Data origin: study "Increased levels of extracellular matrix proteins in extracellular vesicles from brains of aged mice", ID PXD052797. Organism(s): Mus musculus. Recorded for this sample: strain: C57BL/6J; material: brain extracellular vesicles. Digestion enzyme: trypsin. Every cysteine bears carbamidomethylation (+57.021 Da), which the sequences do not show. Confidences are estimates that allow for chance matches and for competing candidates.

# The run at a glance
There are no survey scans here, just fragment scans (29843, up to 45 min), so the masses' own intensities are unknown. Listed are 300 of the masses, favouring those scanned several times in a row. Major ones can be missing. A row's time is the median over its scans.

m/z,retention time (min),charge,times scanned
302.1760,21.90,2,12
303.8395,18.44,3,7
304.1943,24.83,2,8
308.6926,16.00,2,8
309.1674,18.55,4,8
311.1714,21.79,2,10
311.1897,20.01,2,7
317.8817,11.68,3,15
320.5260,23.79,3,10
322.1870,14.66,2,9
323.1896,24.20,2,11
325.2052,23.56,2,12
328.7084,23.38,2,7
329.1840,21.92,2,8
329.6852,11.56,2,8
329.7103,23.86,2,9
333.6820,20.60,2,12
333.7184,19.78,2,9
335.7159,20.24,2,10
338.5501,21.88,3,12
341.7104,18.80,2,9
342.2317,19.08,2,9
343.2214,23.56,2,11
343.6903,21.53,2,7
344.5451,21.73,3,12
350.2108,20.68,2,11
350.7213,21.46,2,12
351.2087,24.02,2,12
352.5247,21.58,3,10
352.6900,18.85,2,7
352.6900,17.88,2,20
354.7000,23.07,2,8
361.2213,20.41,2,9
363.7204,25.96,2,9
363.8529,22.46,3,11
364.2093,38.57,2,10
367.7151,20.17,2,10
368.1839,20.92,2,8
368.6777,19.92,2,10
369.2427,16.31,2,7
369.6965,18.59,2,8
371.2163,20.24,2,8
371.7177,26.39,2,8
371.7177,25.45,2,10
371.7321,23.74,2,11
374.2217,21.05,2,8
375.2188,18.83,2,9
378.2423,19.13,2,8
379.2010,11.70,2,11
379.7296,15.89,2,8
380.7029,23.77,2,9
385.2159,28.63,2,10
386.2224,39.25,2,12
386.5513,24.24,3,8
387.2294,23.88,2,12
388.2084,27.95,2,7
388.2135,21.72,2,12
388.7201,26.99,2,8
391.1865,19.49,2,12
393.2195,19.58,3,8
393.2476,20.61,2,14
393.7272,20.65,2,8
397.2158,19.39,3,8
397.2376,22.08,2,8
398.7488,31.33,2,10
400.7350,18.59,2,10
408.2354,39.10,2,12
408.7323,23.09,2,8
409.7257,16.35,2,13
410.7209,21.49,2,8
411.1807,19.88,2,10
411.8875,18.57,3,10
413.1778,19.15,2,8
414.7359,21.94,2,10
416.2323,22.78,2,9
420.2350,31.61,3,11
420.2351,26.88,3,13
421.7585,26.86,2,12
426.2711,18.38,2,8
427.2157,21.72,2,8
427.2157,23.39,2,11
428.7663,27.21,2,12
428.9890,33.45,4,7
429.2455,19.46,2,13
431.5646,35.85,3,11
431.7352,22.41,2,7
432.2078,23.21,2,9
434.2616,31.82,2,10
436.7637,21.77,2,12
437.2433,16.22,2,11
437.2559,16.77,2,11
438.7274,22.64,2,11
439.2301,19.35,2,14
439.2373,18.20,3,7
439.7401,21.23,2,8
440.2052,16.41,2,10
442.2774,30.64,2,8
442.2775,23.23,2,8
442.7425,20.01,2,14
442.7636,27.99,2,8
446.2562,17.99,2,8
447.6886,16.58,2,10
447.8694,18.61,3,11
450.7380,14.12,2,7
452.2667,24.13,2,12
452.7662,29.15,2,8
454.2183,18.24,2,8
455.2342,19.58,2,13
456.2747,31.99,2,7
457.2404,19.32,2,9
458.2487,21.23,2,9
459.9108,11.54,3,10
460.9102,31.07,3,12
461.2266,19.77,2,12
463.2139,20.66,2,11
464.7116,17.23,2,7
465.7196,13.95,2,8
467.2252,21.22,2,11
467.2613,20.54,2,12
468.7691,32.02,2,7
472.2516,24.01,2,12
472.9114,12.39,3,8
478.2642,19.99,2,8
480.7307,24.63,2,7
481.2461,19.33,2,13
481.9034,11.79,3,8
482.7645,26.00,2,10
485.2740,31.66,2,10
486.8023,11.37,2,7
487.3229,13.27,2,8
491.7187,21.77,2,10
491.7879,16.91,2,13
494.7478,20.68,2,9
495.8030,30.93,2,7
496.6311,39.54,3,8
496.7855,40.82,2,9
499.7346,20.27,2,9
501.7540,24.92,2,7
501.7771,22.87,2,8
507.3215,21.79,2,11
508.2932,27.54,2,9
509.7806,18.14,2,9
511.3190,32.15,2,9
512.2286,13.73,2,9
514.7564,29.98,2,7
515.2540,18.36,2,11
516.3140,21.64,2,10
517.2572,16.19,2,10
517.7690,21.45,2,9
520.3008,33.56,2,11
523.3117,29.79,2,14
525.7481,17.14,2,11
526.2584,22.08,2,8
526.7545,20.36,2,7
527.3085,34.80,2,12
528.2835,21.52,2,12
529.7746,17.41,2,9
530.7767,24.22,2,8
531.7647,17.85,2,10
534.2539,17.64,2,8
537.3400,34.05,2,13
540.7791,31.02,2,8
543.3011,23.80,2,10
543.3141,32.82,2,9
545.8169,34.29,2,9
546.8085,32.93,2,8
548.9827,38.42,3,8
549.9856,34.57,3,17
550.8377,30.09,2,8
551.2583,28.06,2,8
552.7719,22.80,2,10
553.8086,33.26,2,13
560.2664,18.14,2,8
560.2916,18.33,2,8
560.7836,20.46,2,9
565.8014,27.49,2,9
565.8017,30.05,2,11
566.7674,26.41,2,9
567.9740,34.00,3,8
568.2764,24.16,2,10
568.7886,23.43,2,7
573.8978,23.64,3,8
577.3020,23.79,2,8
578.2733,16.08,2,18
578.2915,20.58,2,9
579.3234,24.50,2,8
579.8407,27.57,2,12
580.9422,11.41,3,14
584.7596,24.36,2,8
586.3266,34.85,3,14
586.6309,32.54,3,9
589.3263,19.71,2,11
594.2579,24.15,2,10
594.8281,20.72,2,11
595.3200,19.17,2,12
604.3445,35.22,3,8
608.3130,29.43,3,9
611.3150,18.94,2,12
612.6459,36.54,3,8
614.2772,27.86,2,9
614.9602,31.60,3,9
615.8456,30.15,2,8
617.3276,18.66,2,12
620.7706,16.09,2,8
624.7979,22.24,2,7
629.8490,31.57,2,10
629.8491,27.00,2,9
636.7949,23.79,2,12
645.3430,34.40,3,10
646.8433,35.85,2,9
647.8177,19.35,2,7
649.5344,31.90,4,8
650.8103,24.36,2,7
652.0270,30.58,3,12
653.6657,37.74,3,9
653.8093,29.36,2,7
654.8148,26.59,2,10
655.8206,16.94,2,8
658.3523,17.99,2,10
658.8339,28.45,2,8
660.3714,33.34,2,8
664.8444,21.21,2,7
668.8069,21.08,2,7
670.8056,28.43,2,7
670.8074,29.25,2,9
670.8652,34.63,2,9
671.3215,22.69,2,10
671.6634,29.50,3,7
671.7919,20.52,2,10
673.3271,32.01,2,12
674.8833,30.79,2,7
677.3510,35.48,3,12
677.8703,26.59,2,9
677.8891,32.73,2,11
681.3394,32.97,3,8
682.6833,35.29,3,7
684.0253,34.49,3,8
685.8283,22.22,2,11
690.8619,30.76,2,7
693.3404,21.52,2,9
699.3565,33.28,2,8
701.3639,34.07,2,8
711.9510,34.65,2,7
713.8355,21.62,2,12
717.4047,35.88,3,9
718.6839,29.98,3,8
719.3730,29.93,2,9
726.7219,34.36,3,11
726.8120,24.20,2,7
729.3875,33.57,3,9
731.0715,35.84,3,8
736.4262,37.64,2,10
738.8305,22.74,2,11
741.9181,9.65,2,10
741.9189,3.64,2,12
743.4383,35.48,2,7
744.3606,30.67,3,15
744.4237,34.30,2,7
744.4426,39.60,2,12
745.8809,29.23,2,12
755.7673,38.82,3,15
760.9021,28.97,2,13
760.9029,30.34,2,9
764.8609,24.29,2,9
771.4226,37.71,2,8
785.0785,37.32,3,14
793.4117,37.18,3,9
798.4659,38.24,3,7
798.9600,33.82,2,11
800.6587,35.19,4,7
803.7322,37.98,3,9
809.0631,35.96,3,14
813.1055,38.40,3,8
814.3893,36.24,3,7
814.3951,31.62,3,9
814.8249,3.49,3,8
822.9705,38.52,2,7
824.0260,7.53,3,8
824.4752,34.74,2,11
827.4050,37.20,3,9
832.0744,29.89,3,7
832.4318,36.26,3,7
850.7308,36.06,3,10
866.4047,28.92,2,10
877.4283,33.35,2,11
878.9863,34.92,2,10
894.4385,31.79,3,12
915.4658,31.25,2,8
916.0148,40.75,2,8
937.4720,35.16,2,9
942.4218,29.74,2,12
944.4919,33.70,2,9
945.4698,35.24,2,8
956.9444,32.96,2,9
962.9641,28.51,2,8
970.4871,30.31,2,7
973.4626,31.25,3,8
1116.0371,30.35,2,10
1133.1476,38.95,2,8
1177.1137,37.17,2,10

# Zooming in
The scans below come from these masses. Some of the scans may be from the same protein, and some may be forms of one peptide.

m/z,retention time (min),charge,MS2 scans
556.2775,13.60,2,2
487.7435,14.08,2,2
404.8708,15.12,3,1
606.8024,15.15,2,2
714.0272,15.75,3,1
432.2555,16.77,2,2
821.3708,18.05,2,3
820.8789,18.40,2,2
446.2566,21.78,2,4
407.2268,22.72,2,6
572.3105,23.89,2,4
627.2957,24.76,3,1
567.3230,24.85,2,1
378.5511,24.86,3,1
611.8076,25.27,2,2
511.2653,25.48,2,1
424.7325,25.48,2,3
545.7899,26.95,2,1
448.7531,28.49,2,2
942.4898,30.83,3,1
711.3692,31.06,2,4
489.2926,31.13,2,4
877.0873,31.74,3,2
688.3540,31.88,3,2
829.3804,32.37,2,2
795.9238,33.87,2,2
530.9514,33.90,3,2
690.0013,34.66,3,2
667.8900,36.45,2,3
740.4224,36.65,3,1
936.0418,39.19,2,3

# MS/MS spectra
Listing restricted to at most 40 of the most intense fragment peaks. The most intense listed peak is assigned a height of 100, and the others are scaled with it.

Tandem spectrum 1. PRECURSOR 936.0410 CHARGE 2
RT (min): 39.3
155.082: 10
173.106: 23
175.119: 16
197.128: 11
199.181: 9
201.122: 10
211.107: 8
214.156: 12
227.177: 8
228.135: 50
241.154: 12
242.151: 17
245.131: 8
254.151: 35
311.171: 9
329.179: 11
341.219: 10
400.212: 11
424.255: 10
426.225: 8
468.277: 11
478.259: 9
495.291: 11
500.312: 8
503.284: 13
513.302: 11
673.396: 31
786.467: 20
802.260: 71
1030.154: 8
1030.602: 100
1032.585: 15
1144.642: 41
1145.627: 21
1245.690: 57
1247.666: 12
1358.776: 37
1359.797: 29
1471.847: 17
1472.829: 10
Peak assignments: {"y1": 175.119, "y4": 503.284, "y6": 673.396, "y9": 1030.602, "y10": 1144.642, "y11": 1245.690, "y12": 1358.776, "y13": 1471.847, "b4": 400.212, "b5": 513.302, "b2-H2O": 155.082, "b3-H2O": 254.151, "b5-H2O": 495.291, "internal TV": 201.122, "internal VQ": 228.135, "internal TVQ-H2O": 311.171, "internal TVQ": 329.179, "internal VQL": 341.219}
Peptide matches:
1. ATVQLLTNPFIGLLTNR - 0.99
From: Synaptic vesicular amine transporter (Slc18a2, Q8BRU6)

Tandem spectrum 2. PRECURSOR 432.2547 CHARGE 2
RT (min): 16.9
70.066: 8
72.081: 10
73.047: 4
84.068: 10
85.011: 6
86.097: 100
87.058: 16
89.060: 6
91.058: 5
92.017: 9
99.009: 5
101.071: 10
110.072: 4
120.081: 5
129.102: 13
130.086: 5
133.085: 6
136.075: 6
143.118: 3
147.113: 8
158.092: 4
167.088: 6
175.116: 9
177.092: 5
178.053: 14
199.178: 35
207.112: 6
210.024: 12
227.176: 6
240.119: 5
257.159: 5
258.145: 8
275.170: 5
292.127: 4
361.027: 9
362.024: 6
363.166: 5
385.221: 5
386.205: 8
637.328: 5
Peak assignments: {"y1": 147.113, "y2": 275.170, "y5": 637.328, "b2": 227.176, "y1-H2O": 129.102, "y1-NH3": 130.086, "y2-H2O": 257.159, "y2-NH3": 258.145, "y3-H2O": 385.221, "y3-NH3": 386.205, "a2": 199.178, "internal YQ": 292.127, "internal AYQ": 363.166, "imm. L/I": 86.097, "imm. Q": 101.071, "imm. Y": 136.075}
Peptide matches:
1. IIAYQQK - 0.90
From: Ryanodine receptor 2 (Ryr2, E9Q401)

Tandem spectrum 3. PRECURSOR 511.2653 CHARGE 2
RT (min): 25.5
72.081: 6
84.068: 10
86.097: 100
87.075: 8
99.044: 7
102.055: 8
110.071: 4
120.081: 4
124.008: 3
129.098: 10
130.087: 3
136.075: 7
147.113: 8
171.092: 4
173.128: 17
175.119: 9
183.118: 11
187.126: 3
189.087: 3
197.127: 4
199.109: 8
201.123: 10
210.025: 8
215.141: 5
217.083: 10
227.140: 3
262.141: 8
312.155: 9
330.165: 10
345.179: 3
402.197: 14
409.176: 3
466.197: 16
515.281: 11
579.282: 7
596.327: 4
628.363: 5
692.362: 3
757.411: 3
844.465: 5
Peak assignments: {"y1": 147.113, "y2": 262.141, "y3": 409.176, "y4": 466.197, "y5": 579.282, "y6": 692.362, "b2": 201.123, "b3": 330.165, "y1-NH3": 130.087, "y3-CH4SO": 345.179, "y5-CH4SO": 515.281, "y6-CH4SO": 628.363, "y7-CH4SO": 757.411, "y7-H2O 2+": 402.197, "b3-H2O": 312.155, "a2": 173.128, "internal SE-CO": 189.087, "internal SE": 217.083, "imm. L/I": 86.097, "imm. E": 102.055}
Peptide matches:
1. ISELLGM[+15.9949]DK - 0.99
From: Ryanodine receptor 2 (Ryr2, E9Q401)

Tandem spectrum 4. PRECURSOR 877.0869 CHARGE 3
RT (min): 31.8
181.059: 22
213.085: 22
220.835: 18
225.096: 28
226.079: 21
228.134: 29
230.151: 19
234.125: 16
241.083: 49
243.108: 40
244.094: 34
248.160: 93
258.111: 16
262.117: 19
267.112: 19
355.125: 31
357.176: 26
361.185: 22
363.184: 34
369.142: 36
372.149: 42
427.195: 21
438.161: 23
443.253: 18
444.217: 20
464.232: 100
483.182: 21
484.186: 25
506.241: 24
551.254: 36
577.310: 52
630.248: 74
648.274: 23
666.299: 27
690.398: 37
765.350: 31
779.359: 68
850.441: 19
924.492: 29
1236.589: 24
Peak assignments: {"y2": 248.160, "y3": 363.184, "y4": 464.232, "y5": 577.310, "y6": 690.398, "y8": 924.492, "b5": 648.274, "y2-H2O": 230.151, "b2-H2O": 241.083, "b3-H2O": 369.142, "b4-H2O": 483.182, "b5-H2O": 630.248, "internal VQ": 228.134, "internal QN": 243.108, "internal NF": 262.117, "internal NEI": 357.176, "internal NFV": 361.185, "internal EQN": 372.149}
Peptide matches:
1. EEQNFVVQNEINNM[+15.9949]SFLITDTK - 0.90
From: Ryanodine receptor 2 (Ryr2, E9Q401)

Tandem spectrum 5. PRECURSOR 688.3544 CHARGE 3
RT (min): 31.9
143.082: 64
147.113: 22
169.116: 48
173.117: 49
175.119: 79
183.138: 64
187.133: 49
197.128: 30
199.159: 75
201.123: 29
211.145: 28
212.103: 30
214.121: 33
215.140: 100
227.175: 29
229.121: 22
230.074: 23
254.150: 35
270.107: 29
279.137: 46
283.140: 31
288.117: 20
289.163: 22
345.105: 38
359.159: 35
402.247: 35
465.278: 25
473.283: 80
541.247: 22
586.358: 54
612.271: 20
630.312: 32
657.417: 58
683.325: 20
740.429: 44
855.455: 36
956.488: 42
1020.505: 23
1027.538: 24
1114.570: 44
Peak assignments: {"y1": 175.119, "y2": 289.163, "y3": 402.247, "y4": 473.283, "y5": 586.358, "y6": 657.417, "y9": 1020.505, "b2": 143.082, "b3": 214.121, "b7": 630.312, "b4-H2O": 283.140, "b8-H2O": 683.325, "internal DTAA": 359.159}
Peptide matches:
1. AAASLDTAALSATDM[+15.9949]ALALNR - 0.99
From: Ryanodine receptor 2 (Ryr2, E9Q401)

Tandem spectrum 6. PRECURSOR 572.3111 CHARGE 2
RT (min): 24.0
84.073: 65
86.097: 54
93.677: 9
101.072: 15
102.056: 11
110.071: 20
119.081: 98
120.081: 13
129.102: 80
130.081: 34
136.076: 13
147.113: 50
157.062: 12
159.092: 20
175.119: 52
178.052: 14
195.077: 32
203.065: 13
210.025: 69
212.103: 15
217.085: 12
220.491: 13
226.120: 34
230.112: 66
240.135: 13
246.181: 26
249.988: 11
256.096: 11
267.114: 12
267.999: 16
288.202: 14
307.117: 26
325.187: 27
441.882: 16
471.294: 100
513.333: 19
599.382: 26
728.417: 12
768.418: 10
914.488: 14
Peak assignments: {"y1": 147.113, "y2": 246.181, "y4": 471.294, "y5": 599.382, "y6": 728.417, "b2": 230.112, "y1-H2O": 129.102, "b2-H2O": 212.103, "internal PQV": 325.187, "imm. Q": 101.072, "imm. E": 102.056, "imm. W": 159.092}
Peptide matches:
1. TQWEKPQVK - 0.99
From: Ryanodine receptor 2 (Ryr2, E9Q401) (or a close relative)

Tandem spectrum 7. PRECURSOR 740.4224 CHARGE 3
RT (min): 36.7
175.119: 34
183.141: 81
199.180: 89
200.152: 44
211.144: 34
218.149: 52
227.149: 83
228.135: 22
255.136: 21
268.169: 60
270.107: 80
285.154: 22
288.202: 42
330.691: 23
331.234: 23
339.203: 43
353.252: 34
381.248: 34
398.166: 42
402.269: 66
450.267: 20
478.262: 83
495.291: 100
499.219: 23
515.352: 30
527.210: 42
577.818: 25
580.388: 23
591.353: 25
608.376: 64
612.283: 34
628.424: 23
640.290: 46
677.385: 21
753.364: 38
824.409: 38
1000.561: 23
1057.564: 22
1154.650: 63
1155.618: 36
Peak assignments: {"y2": 218.149, "y3": 331.234, "y4": 402.269, "y5": 515.352, "y9": 1000.561, "y11": 1154.650, "y11 2+": 577.818, "a2": 199.180, "internal PGD": 270.107, "internal GLN": 285.154, "internal LPIG": 381.248, "internal PGDQ": 398.166, "internal PIGLN": 495.291, "internal PGDQE": 527.210, "internal PIGLNI": 608.376, "internal PGDQEL": 640.290}
Peptide matches:
1. LLPIGLNICAPGDQELIALAK - 0.90
From: Ryanodine receptor 2 (Ryr2, E9Q401)

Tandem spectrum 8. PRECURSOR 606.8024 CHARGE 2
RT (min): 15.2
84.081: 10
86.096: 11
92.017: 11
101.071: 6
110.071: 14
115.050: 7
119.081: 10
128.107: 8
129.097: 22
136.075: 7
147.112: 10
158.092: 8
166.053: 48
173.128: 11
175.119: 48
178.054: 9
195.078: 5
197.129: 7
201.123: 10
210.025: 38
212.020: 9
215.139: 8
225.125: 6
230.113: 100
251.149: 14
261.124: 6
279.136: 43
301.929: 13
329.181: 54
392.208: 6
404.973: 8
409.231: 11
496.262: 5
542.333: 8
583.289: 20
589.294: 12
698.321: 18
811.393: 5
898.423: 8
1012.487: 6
Peak assignments: {"y1": 175.119, "y3": 409.231, "y4": 496.262, "y5": 583.289, "y6": 698.321, "y7": 811.393, "y8": 898.423, "y9": 1012.487, "b2": 201.123, "y1-NH3": 158.092, "y3-NH3": 392.208, "a2": 173.128, "imm. L/I": 86.096, "imm. H": 110.071}
Peptide matches:
1. VTNSLDSSPHR - 0.99
From: Ryanodine receptor 2 (Ryr2, E9Q401)

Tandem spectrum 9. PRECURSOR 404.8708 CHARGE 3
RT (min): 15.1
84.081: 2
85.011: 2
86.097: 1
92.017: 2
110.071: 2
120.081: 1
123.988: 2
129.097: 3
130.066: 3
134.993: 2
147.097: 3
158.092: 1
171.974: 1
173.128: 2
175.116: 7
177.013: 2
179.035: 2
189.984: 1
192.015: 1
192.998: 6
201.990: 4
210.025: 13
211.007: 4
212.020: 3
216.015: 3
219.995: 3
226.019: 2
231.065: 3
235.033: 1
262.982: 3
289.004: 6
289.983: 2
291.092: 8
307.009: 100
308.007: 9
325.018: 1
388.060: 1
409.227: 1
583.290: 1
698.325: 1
Same neutral mass as scan 8, at another charge and at about the same time. The peaks in common include that scan's y1, y3, y5 and y6.
Peak assignments: {"y1": 175.116, "y3": 409.227, "y5": 583.290, "y6": 698.325, "y1-NH3": 158.092, "a2": 173.128, "imm. L/I": 86.097, "imm. H": 110.071}
Peptide matches:
1. VTNSLDSSPHR - 0.90
From: Ryanodine receptor 2 (Ryr2, E9Q401)

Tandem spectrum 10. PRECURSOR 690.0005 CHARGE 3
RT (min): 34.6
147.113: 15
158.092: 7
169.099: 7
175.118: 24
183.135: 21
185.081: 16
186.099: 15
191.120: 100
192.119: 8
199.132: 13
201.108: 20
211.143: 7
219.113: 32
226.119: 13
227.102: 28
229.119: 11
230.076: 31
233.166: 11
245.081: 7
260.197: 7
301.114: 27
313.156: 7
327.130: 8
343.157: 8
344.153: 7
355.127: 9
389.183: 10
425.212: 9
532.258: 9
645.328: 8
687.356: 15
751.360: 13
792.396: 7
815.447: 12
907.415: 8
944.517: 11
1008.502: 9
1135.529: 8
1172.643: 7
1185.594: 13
Peak assignments: {"y1": 147.113, "y2": 260.197, "y6": 751.360, "y8": 1008.502, "b2": 219.113, "a2": 191.120, "internal DNA": 301.114}
Peptide matches:
1. AFLDNAAEDLEKTM[+15.9949]ENLK - 0.90
From: Ryanodine receptor 2 (Ryr2, E9Q401)

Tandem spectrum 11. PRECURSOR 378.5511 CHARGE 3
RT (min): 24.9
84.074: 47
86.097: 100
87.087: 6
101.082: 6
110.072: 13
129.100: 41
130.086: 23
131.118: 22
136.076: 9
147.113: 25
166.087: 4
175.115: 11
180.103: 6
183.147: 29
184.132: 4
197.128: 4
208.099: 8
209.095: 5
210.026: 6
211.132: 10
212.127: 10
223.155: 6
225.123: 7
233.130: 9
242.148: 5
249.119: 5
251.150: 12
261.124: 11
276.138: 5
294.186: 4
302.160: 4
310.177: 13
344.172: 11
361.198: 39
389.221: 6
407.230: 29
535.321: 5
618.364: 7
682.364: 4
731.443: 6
Peak assignments: {"y1": 147.113, "y2": 310.177, "y3": 407.230, "y4": 535.321, "y5": 682.364, "b2": 242.148, "y1-NH3": 130.086, "y3-H2O": 389.221, "y5-CH4SO": 618.364, "y6-CH4SO": 731.443, "b2-NH3": 225.123, "imm. L/I": 86.097, "imm. Y": 136.076}
Peptide matches:
1. IQPLM[+15.9949]KPYK - 0.99
From: Ryanodine receptor 2 (Ryr2, E9Q401)

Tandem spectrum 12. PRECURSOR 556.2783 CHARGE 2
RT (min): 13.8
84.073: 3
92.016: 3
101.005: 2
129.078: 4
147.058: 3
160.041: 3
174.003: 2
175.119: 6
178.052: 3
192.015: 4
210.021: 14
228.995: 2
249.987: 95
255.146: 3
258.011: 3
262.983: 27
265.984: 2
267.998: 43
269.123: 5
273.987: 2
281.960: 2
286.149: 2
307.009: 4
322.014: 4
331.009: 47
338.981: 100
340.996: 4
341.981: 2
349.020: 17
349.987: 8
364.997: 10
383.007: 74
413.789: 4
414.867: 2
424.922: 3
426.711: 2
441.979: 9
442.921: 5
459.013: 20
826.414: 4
Peak assignments: {"y1": 175.119, "y7": 826.414, "b2": 286.149, "y2-NH3": 255.146, "b2-NH3": 269.123}
Peptide matches:
1. ERPEEQAPR - 0.90
From: Ryanodine receptor 2 (Ryr2, E9Q401)

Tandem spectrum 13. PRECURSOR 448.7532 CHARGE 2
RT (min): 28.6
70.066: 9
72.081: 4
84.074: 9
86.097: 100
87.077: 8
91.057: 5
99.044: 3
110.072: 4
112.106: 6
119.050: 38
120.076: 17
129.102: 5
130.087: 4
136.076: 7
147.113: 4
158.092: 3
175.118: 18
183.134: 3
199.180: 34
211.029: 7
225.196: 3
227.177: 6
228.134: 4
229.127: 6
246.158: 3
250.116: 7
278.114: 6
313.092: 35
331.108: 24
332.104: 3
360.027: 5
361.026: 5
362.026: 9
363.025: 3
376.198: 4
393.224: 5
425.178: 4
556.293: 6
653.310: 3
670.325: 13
Peak assignments: {"y1": 175.118, "y2": 246.158, "y3": 393.224, "y4": 556.293, "y5": 670.325, "b2": 227.177, "y1-NH3": 158.092, "y2-NH3": 229.127, "y3-NH3": 376.198, "y5-NH3": 653.310, "a2": 199.180, "internal LN": 228.134, "internal NY": 278.114, "imm. L/I": 86.097, "imm. Y": 136.076}
Peptide matches:
1. LLNYFAR - 0.99
From: Ryanodine receptor 2 (Ryr2, E9Q401)

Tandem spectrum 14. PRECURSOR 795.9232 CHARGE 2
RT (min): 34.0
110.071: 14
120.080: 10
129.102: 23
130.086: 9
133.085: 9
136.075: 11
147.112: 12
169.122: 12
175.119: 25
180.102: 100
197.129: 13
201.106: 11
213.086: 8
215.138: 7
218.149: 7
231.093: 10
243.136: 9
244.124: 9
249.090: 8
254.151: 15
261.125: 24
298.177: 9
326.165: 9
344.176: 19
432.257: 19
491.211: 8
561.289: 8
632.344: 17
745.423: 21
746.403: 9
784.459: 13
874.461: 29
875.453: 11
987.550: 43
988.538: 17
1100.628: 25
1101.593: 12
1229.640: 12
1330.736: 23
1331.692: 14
Peak assignments: {"y1": 175.119, "y4": 432.257, "y5": 561.289, "y6": 632.344, "y7": 745.423, "y8": 874.461, "y9": 987.550, "y10": 1100.628, "y12": 1330.736, "b2": 261.125, "b4": 491.211, "b2-CH4SO": 197.129, "b3-CH4SO": 298.177}
Peptide matches:
1. LM[+15.9949]TEIIELAESGIR - 0.99
From: Ryanodine receptor 2 (Ryr2, E9Q401)

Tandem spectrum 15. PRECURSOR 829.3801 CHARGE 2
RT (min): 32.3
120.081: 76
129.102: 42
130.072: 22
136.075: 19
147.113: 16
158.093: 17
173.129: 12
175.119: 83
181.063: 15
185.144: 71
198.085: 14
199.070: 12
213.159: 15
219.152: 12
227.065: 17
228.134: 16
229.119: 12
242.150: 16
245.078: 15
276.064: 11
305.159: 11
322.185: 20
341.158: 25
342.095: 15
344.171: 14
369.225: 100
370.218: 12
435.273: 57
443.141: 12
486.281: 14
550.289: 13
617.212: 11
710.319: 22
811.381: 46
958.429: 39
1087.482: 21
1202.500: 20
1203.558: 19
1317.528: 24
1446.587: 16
Peak assignments: {"y1": 175.119, "y2": 322.185, "y3": 435.273, "y4": 550.289, "y5": 710.319, "y6": 811.381, "y7": 958.429, "y8": 1087.482, "y9": 1202.500, "y10": 1317.528, "b2": 213.159, "y1-NH3": 158.093, "y2-NH3": 305.159, "internal LQ": 242.150, "internal CD": 276.064, "imm. F": 120.081}
Peptide matches:
1. VLQDDEFTCDLFR - 0.99
From: Ryanodine receptor 2 (Ryr2, E9Q401)

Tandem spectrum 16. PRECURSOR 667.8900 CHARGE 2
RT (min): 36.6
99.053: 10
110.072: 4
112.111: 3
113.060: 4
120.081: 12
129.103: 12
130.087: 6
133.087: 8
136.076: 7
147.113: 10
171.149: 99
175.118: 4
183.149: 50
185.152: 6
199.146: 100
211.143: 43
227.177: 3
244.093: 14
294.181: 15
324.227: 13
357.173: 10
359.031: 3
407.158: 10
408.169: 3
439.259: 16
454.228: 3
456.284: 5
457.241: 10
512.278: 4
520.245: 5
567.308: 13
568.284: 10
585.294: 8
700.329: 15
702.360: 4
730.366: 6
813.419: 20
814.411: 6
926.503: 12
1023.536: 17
Peak assignments: {"y1": 147.113, "y2": 294.181, "y3": 457.241, "y4": 585.294, "y5": 700.329, "y6": 813.419, "y7": 926.503, "y8": 1023.536, "y8 2+": 512.278, "b2": 199.146, "y1-H2O": 129.103, "y1-NH3": 130.087, "y4-NH3": 568.284, "a2": 171.149, "internal LP-CO": 183.149, "internal LP": 211.143, "internal LI": 227.177, "internal DQ": 244.093, "internal LPL": 324.227, "internal DQY": 407.158, "imm. F": 120.081, "imm. Y": 136.076}
Peptide matches:
1. VVLPLIDQYFK - 0.99
From: Ryanodine receptor 2 (Ryr2, E9Q401)

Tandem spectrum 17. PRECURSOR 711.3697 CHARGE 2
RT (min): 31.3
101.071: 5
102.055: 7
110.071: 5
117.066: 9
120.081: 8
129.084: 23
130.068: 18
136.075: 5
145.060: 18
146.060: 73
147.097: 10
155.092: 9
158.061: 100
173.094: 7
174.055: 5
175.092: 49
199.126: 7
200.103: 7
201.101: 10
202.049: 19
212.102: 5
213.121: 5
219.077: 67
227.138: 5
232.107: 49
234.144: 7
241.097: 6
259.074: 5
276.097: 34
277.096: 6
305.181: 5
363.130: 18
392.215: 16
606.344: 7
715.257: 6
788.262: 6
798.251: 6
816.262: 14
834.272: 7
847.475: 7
Peak assignments: {"y2": 234.144, "y3": 305.181, "y4": 392.215, "y6": 606.344, "y8": 847.475, "b3": 200.103, "a2": 101.071, "imm. E": 102.055}
Peptide matches:
1. GAAEM[+15.9949]VLQTISASK - 0.90
From: Ryanodine receptor 2 (Ryr2, E9Q401)

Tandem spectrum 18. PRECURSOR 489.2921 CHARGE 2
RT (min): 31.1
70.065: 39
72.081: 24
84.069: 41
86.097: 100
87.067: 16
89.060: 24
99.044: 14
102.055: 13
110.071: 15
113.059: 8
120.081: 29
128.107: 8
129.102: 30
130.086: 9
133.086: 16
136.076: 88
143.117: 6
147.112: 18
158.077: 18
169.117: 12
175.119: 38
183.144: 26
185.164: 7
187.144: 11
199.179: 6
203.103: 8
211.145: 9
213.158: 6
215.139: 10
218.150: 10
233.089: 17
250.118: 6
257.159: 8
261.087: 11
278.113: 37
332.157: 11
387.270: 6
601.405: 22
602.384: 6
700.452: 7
Peak assignments: {"y1": 175.119, "y3": 387.270, "y5": 601.405, "b2": 278.113, "y2-NH3": 257.159, "b2-NH3": 261.087, "a2": 250.118, "internal VL-CO": 185.164, "internal LT-CO": 187.144, "internal VL": 213.158, "internal LT": 215.139, "imm. V": 72.081, "imm. L/I": 86.097, "imm. Y": 136.076}
Peptide matches:
1. YNVLTLVR - 0.95
From: Ryanodine receptor 2 (Ryr2, E9Q401)

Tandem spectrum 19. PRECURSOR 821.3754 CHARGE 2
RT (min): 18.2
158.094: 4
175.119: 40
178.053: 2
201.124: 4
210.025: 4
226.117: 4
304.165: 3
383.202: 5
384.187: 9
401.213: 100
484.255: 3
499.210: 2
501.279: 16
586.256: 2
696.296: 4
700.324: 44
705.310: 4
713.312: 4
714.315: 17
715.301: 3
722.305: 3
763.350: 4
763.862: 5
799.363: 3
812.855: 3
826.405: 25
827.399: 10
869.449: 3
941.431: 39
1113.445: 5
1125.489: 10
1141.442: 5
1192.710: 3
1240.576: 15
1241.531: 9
Peak assignments: {"y1": 175.119, "y2": 304.165, "y3": 401.213, "y6": 700.324, "b7": 826.405, "b8": 941.431, "y1-NH3": 158.094, "y3-H2O": 383.202, "y3-NH3": 384.187, "y4-NH3": 499.210, "a2": 201.124}
Peptide matches:
1. DLPNRTEDPSDPER selected as M+1 - 0.50
2. DLPN[+0.9840]RTEDPSDPER - 0.20
From: Ryanodine receptor 2 (Ryr2, E9Q401), if the peptide is right

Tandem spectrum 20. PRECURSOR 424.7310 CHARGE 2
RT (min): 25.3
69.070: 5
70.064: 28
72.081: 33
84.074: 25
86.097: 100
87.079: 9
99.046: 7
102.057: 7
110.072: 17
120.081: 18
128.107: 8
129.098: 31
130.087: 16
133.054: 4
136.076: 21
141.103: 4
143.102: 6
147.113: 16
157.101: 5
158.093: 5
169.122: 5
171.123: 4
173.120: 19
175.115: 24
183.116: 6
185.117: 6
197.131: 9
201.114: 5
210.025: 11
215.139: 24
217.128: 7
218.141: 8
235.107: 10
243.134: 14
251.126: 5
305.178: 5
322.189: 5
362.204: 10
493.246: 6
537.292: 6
Peak assignments: {"y1": 147.113, "y3": 305.178, "y4": 362.204, "y5": 493.246, "b2": 243.134, "y1-NH3": 130.087, "a2": 215.139, "imm. L/I": 86.097}
Peptide matches:
1. IEIMGSAK - 0.99
From: Ryanodine receptor 2 (Ryr2, E9Q401)

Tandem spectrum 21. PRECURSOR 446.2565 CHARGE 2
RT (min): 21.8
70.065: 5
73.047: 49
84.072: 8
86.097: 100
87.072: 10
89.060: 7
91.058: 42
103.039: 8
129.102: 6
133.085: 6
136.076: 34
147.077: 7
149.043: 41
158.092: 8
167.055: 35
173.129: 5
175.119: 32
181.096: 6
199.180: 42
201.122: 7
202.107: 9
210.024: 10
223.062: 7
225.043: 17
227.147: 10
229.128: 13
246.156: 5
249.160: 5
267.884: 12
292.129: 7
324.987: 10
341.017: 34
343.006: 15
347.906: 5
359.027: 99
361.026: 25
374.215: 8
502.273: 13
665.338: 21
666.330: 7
Peak assignments: {"y1": 175.119, "y2": 246.156, "y3": 374.215, "y4": 502.273, "y5": 665.338, "y1-NH3": 158.092, "y2-NH3": 229.128, "a2": 199.180, "imm. L/I": 86.097, "imm. Y": 136.076}
Peptide matches:
1. LLYQQAR - 0.99
From: Ryanodine receptor 2 (Ryr2, E9Q401)

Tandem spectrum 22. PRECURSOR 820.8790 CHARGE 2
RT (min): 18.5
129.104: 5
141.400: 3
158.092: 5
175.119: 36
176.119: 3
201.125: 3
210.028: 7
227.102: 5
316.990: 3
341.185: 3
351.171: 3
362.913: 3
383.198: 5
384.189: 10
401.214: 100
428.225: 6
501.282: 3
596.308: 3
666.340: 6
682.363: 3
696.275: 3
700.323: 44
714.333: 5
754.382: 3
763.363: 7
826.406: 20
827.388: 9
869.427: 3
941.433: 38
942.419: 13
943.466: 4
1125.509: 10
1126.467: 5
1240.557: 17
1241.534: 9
Peak assignments: {"y1": 175.119, "y3": 401.214, "y6": 700.323, "y13 2+": 763.363, "b5": 596.308, "b7": 826.406, "b8": 941.433, "b10": 1125.509, "b11": 1240.557, "y1-NH3": 158.092, "y3-H2O": 383.198, "y3-NH3": 384.189, "a2": 201.125, "internal PE": 227.102}
Peptide matches:
1. DLPNRTEDPSDPER - 0.99
From: Ryanodine receptor 2 (Ryr2, E9Q401)

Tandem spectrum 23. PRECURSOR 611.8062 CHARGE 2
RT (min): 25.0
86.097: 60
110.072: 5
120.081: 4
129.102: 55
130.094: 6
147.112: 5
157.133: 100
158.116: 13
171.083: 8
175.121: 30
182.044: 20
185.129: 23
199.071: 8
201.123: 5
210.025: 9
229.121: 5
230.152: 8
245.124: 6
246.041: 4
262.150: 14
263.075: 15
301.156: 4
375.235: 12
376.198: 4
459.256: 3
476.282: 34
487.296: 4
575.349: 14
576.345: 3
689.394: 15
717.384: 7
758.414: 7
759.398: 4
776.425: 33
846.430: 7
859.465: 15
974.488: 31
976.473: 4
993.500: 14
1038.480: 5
Peak assignments: {"y1": 175.121, "y2": 262.150, "y3": 375.235, "y4": 476.282, "y5": 575.349, "y6": 689.394, "y7": 776.425, "y9": 1038.480, "b2": 185.129, "y2-NH3": 245.124, "y4-NH3": 459.256, "y7-H2O": 758.414, "y7-NH3": 759.398, "y8-CH4SO": 859.465, "y9-CH4SO": 974.488, "a2": 157.133, "internal VT": 201.123, "imm. L/I": 86.097}
Peptide matches:
1. AIDM[+15.9949]SNVTLSR - 0.99
From: Ryanodine receptor 2 (Ryr2, E9Q401)

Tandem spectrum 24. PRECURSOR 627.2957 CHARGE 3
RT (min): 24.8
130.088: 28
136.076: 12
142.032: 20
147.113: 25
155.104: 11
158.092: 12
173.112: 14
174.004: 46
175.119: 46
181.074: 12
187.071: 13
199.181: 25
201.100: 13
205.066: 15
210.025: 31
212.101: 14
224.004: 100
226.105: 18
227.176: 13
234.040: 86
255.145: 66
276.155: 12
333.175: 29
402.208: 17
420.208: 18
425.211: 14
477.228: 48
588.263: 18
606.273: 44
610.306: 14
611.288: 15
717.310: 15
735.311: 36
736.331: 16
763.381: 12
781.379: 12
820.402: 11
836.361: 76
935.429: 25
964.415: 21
Peak assignments: {"y1": 147.113, "y2": 276.155, "y3": 333.175, "y4": 420.208, "y5": 477.228, "y6": 606.273, "y7": 735.311, "y8": 836.361, "y9": 935.429, "y1-NH3": 130.088, "y6-H2O": 588.263, "y7-H2O": 717.310, "b4-NH3": 425.211, "b8-NH3": 781.379}
Peptide matches:
1. QNKAEGLGM[+15.9949]VTEEGSGEK - 0.99
From: Ryanodine receptor 2 (Ryr2, E9Q401)

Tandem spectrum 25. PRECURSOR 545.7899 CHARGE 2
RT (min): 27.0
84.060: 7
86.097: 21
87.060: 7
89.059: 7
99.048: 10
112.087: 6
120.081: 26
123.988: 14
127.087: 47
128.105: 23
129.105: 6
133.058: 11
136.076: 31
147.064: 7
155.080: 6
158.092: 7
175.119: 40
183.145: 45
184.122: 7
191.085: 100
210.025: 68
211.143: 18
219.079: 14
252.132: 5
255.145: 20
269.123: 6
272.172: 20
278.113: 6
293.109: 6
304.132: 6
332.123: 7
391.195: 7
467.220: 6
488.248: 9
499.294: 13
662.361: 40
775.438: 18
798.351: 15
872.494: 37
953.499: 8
Peak assignments: {"y1": 175.119, "y2": 272.172, "y4": 499.294, "y5": 662.361, "y6": 775.438, "y7": 872.494, "b2": 219.079, "y1-NH3": 158.092, "y2-NH3": 255.145, "b2-CH4SO": 155.080, "b3-CH4SO": 252.132, "a2": 191.085, "internal PL": 211.143, "internal YN": 278.113, "internal LYN": 391.195, "internal PLYN": 488.248, "imm. L/I": 86.097, "imm. R-NH3": 112.087, "imm. Y": 136.076}
Peptide matches:
1. M[+15.9949]APLYNLPR - 0.99
From: Ryanodine receptor 2 (Ryr2, E9Q401) (or a close relative)

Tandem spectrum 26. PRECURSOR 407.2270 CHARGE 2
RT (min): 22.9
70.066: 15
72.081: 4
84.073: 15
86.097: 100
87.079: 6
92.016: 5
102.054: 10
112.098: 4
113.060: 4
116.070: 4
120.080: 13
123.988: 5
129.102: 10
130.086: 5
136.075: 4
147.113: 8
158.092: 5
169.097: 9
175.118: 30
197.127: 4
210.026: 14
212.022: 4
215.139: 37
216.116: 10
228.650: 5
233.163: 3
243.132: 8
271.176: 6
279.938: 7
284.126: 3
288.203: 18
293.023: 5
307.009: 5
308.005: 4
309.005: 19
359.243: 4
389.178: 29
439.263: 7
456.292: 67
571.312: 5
Peak assignments: {"y1": 175.118, "y2": 288.203, "y3": 359.243, "y4": 456.292, "y4 2+": 228.650, "y5": 571.312, "b2": 243.132, "y1-NH3": 158.092, "y2-NH3": 271.176, "y4-NH3": 439.263, "a2": 215.139, "internal PA": 169.097, "internal DPA": 284.126, "imm. P": 70.066, "imm. L/I": 86.097, "imm. E": 102.054}
Peptide matches:
1. LEDPAIR - 0.99
From: Ryanodine receptor 2 (Ryr2, E9Q401)

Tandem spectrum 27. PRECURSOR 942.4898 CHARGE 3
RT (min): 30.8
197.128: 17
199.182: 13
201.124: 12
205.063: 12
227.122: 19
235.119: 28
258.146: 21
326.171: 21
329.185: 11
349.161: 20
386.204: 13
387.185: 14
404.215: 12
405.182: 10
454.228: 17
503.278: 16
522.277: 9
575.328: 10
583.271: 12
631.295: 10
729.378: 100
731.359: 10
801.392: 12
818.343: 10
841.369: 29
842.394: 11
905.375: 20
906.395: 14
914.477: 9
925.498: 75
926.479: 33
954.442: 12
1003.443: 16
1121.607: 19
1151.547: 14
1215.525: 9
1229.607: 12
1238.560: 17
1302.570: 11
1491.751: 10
Peak assignments: {"y3": 404.215, "y4": 503.278, "y6": 729.378, "y8": 925.498, "y10": 1121.607, "b5": 575.328, "b9": 914.477, "b12": 1229.607, "y2-H2O": 258.146, "y3-H2O": 386.204, "y3-NH3": 387.185, "a2": 199.182, "internal PV": 197.128, "internal LS": 201.124, "internal PH": 235.119, "internal VPE": 326.171, "internal PHN": 349.161, "internal PEVQ": 454.228, "internal PEVQE": 583.271, "internal PHNPNA": 631.295}
Peptide matches:
1. LIPHNPNAGLSDLM[+15.9949]TNPVPVPEVQEK - 0.90
From: Ryanodine receptor 2 (Ryr2, E9Q401)

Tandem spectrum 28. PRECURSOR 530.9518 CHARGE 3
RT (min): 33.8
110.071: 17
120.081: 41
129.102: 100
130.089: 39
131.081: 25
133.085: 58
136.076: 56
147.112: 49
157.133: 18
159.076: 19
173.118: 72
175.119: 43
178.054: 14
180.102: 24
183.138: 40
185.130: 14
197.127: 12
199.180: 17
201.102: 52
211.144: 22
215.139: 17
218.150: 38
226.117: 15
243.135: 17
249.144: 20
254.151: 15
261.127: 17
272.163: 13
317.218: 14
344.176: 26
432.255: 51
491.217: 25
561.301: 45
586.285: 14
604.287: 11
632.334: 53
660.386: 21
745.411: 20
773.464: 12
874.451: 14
Same neutral mass as scan 14, at another charge and at about the same time. The peaks in common include scan 14's b2, b4, y1, y4, y5, y6, y7 and y8.
Peak assignments: {"y1": 175.119, "y3 2+": 173.118, "y4": 432.255, "y5": 561.301, "y6": 632.334, "y7": 745.411, "y8": 874.451, "b2": 261.127, "b4": 491.217, "b2-CH4SO": 197.127, "b5-H2O": 586.285}
Peptide matches:
1. LM[+15.9949]TEIIELAESGIR - 0.99
From: Ryanodine receptor 2 (Ryr2, E9Q401)

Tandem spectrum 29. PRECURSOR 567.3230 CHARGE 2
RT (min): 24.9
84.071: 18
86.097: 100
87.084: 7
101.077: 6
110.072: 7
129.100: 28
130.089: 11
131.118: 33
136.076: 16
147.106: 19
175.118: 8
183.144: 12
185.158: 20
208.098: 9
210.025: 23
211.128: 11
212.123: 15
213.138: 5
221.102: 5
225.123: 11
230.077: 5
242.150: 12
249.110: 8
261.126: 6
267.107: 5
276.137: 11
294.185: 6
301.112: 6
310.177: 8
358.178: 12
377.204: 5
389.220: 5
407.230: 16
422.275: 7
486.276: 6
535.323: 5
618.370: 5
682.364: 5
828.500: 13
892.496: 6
The same neutral mass as scan 11, at another charge and at about the same time. Shared peaks include that scan's b2, y2, y3, y4 and y5.
Peak assignments: {"y2": 310.177, "y3": 407.230, "y4": 535.323, "y5": 682.364, "y7": 892.496, "b2": 242.150, "y1-NH3": 130.089, "y3-H2O": 389.220, "y7-CH4SO": 828.500, "b2-NH3": 225.123, "internal PLM[+15.9949]": 358.178, "internal PLM[+15.9949]K": 486.276, "imm. L/I": 86.097, "imm. Y": 136.076}
Peptide matches:
1. IQPLM[+15.9949]KPYK - 0.99
From: Ryanodine receptor 2 (Ryr2, E9Q401)

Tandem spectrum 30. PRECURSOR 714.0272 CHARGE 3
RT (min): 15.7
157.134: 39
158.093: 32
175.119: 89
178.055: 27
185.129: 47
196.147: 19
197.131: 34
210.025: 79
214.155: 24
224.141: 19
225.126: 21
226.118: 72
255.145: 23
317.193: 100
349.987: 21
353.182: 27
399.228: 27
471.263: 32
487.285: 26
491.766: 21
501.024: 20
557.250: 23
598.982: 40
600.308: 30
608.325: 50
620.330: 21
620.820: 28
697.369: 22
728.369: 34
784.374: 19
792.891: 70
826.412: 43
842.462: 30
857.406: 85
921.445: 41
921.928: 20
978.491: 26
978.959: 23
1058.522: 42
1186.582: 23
Peak assignments: {"y1": 175.119, "y4": 471.263, "y5": 600.308, "y7": 826.412, "y8 2+": 491.766, "y10 2+": 620.330, "y12 2+": 728.369, "y13 2+": 792.891, "y14 2+": 857.406, "y15 2+": 921.445, "y16 2+": 978.491, "b2": 185.129, "y1-NH3": 158.093, "y2-NH3": 255.145, "y13-NH3 2+": 784.374, "b12-H2O 2+": 697.369, "a2": 157.134}
Peptide matches:
1. LANKEESEKERPEEQAPR - 0.99
From: Ryanodine receptor 2 (Ryr2, E9Q401)

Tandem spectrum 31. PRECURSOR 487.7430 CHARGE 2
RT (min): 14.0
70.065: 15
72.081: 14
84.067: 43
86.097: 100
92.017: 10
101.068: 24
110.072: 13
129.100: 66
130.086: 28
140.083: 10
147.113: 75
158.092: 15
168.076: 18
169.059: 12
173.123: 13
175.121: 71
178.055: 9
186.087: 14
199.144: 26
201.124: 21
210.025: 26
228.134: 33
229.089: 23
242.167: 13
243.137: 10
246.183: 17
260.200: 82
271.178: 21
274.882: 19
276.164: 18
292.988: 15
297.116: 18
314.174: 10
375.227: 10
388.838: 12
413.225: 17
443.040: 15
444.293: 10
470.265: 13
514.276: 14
Peak assignments: {"y1": 175.121, "y2": 276.164, "y3": 413.225, "y4": 514.276, "b2": 186.087, "b2-H2O": 168.076, "b2-NH3": 169.059, "b3-NH3": 297.116, "a2": 158.092, "imm. H": 110.072}
Peptide matches:
1. QGQFTHTR - 0.99
From: Ryanodine receptor 2 (Ryr2, E9Q401)

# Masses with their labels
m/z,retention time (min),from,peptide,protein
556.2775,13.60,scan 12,ERPEEQAPR,Ryr2
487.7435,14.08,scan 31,QGQFTHTR,Ryr2
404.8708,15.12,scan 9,VTNSLDSSPHR,Ryr2
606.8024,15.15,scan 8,VTNSLDSSPHR,Ryr2
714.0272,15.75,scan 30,LANKEESEKERPEEQAPR,Ryr2
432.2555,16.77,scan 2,IIAYQQK,Ryr2
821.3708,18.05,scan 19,DLPNRTEDPSDPER selected as M+1 (only a guess),"Ryr2, if the peptide is right"
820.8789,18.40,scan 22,DLPNRTEDPSDPER,Ryr2
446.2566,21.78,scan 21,LLYQQAR,Ryr2
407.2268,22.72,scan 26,LEDPAIR,Ryr2
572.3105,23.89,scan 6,TQWEKPQVK,Ryr2 (or a close relative)
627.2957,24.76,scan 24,QNKAEGLGM[+15.9949]VTEEGSGEK,Ryr2
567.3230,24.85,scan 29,IQPLM[+15.9949]KPYK,Ryr2
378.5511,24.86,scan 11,IQPLM[+15.9949]KPYK,Ryr2
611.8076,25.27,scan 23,AIDM[+15.9949]SNVTLSR,Ryr2
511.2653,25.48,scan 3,ISELLGM[+15.9949]DK,Ryr2
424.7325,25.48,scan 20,IEIMGSAK,Ryr2
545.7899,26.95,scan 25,M[+15.9949]APLYNLPR,Ryr2 (or a close relative)
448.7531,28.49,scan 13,LLNYFAR,Ryr2
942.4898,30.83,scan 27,LIPHNPNAGLSDLM[+15.9949]TNPVPVPEVQEK,Ryr2
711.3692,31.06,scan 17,GAAEM[+15.9949]VLQTISASK,Ryr2
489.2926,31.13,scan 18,YNVLTLVR,Ryr2
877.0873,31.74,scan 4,EEQNFVVQNEINNM[+15.9949]SFLITDTK,Ryr2
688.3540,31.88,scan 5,AAASLDTAALSATDM[+15.9949]ALALNR,Ryr2
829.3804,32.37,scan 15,VLQDDEFTCDLFR,Ryr2
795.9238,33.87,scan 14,LM[+15.9949]TEIIELAESGIR,Ryr2
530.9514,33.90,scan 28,LM[+15.9949]TEIIELAESGIR,Ryr2
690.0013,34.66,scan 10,AFLDNAAEDLEKTM[+15.9949]ENLK,Ryr2
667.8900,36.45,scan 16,VVLPLIDQYFK,Ryr2
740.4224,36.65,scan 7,LLPIGLNICAPGDQELIALAK,Ryr2
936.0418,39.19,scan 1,ATVQLLTNPFIGLLTNR,Slc18a2

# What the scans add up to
- Scans 2, 3, 4, 5, 6, 7, 8, 9, 10, 11, 12, 13, 14, 15, 16, 17, 18, 20, 21, 22, 23, 24, 25, 26, 27, 28, 29, 30 and 31: 26 peptides of Ryanodine receptor 2 (Ryr2, E9Q401). These scans cover residues 2497-2517, 2752-2760, 2824-2834, 2965-2975, 3058-3083, 3213-3226, 3414-3435, 3472-3492, 3518-3524, 3532-3545, 3604-3612, 3723-3729, 3734-3747, 3810-3840, 4135-4142, 4157-4165, 4214-4231, 4249-4256, 4392-4417, 4482-4495, 4542-4552 and 4665-4673 of its 4966 residues. 2 of the peptides could also come from a close relative. Scan 19 may belong here too.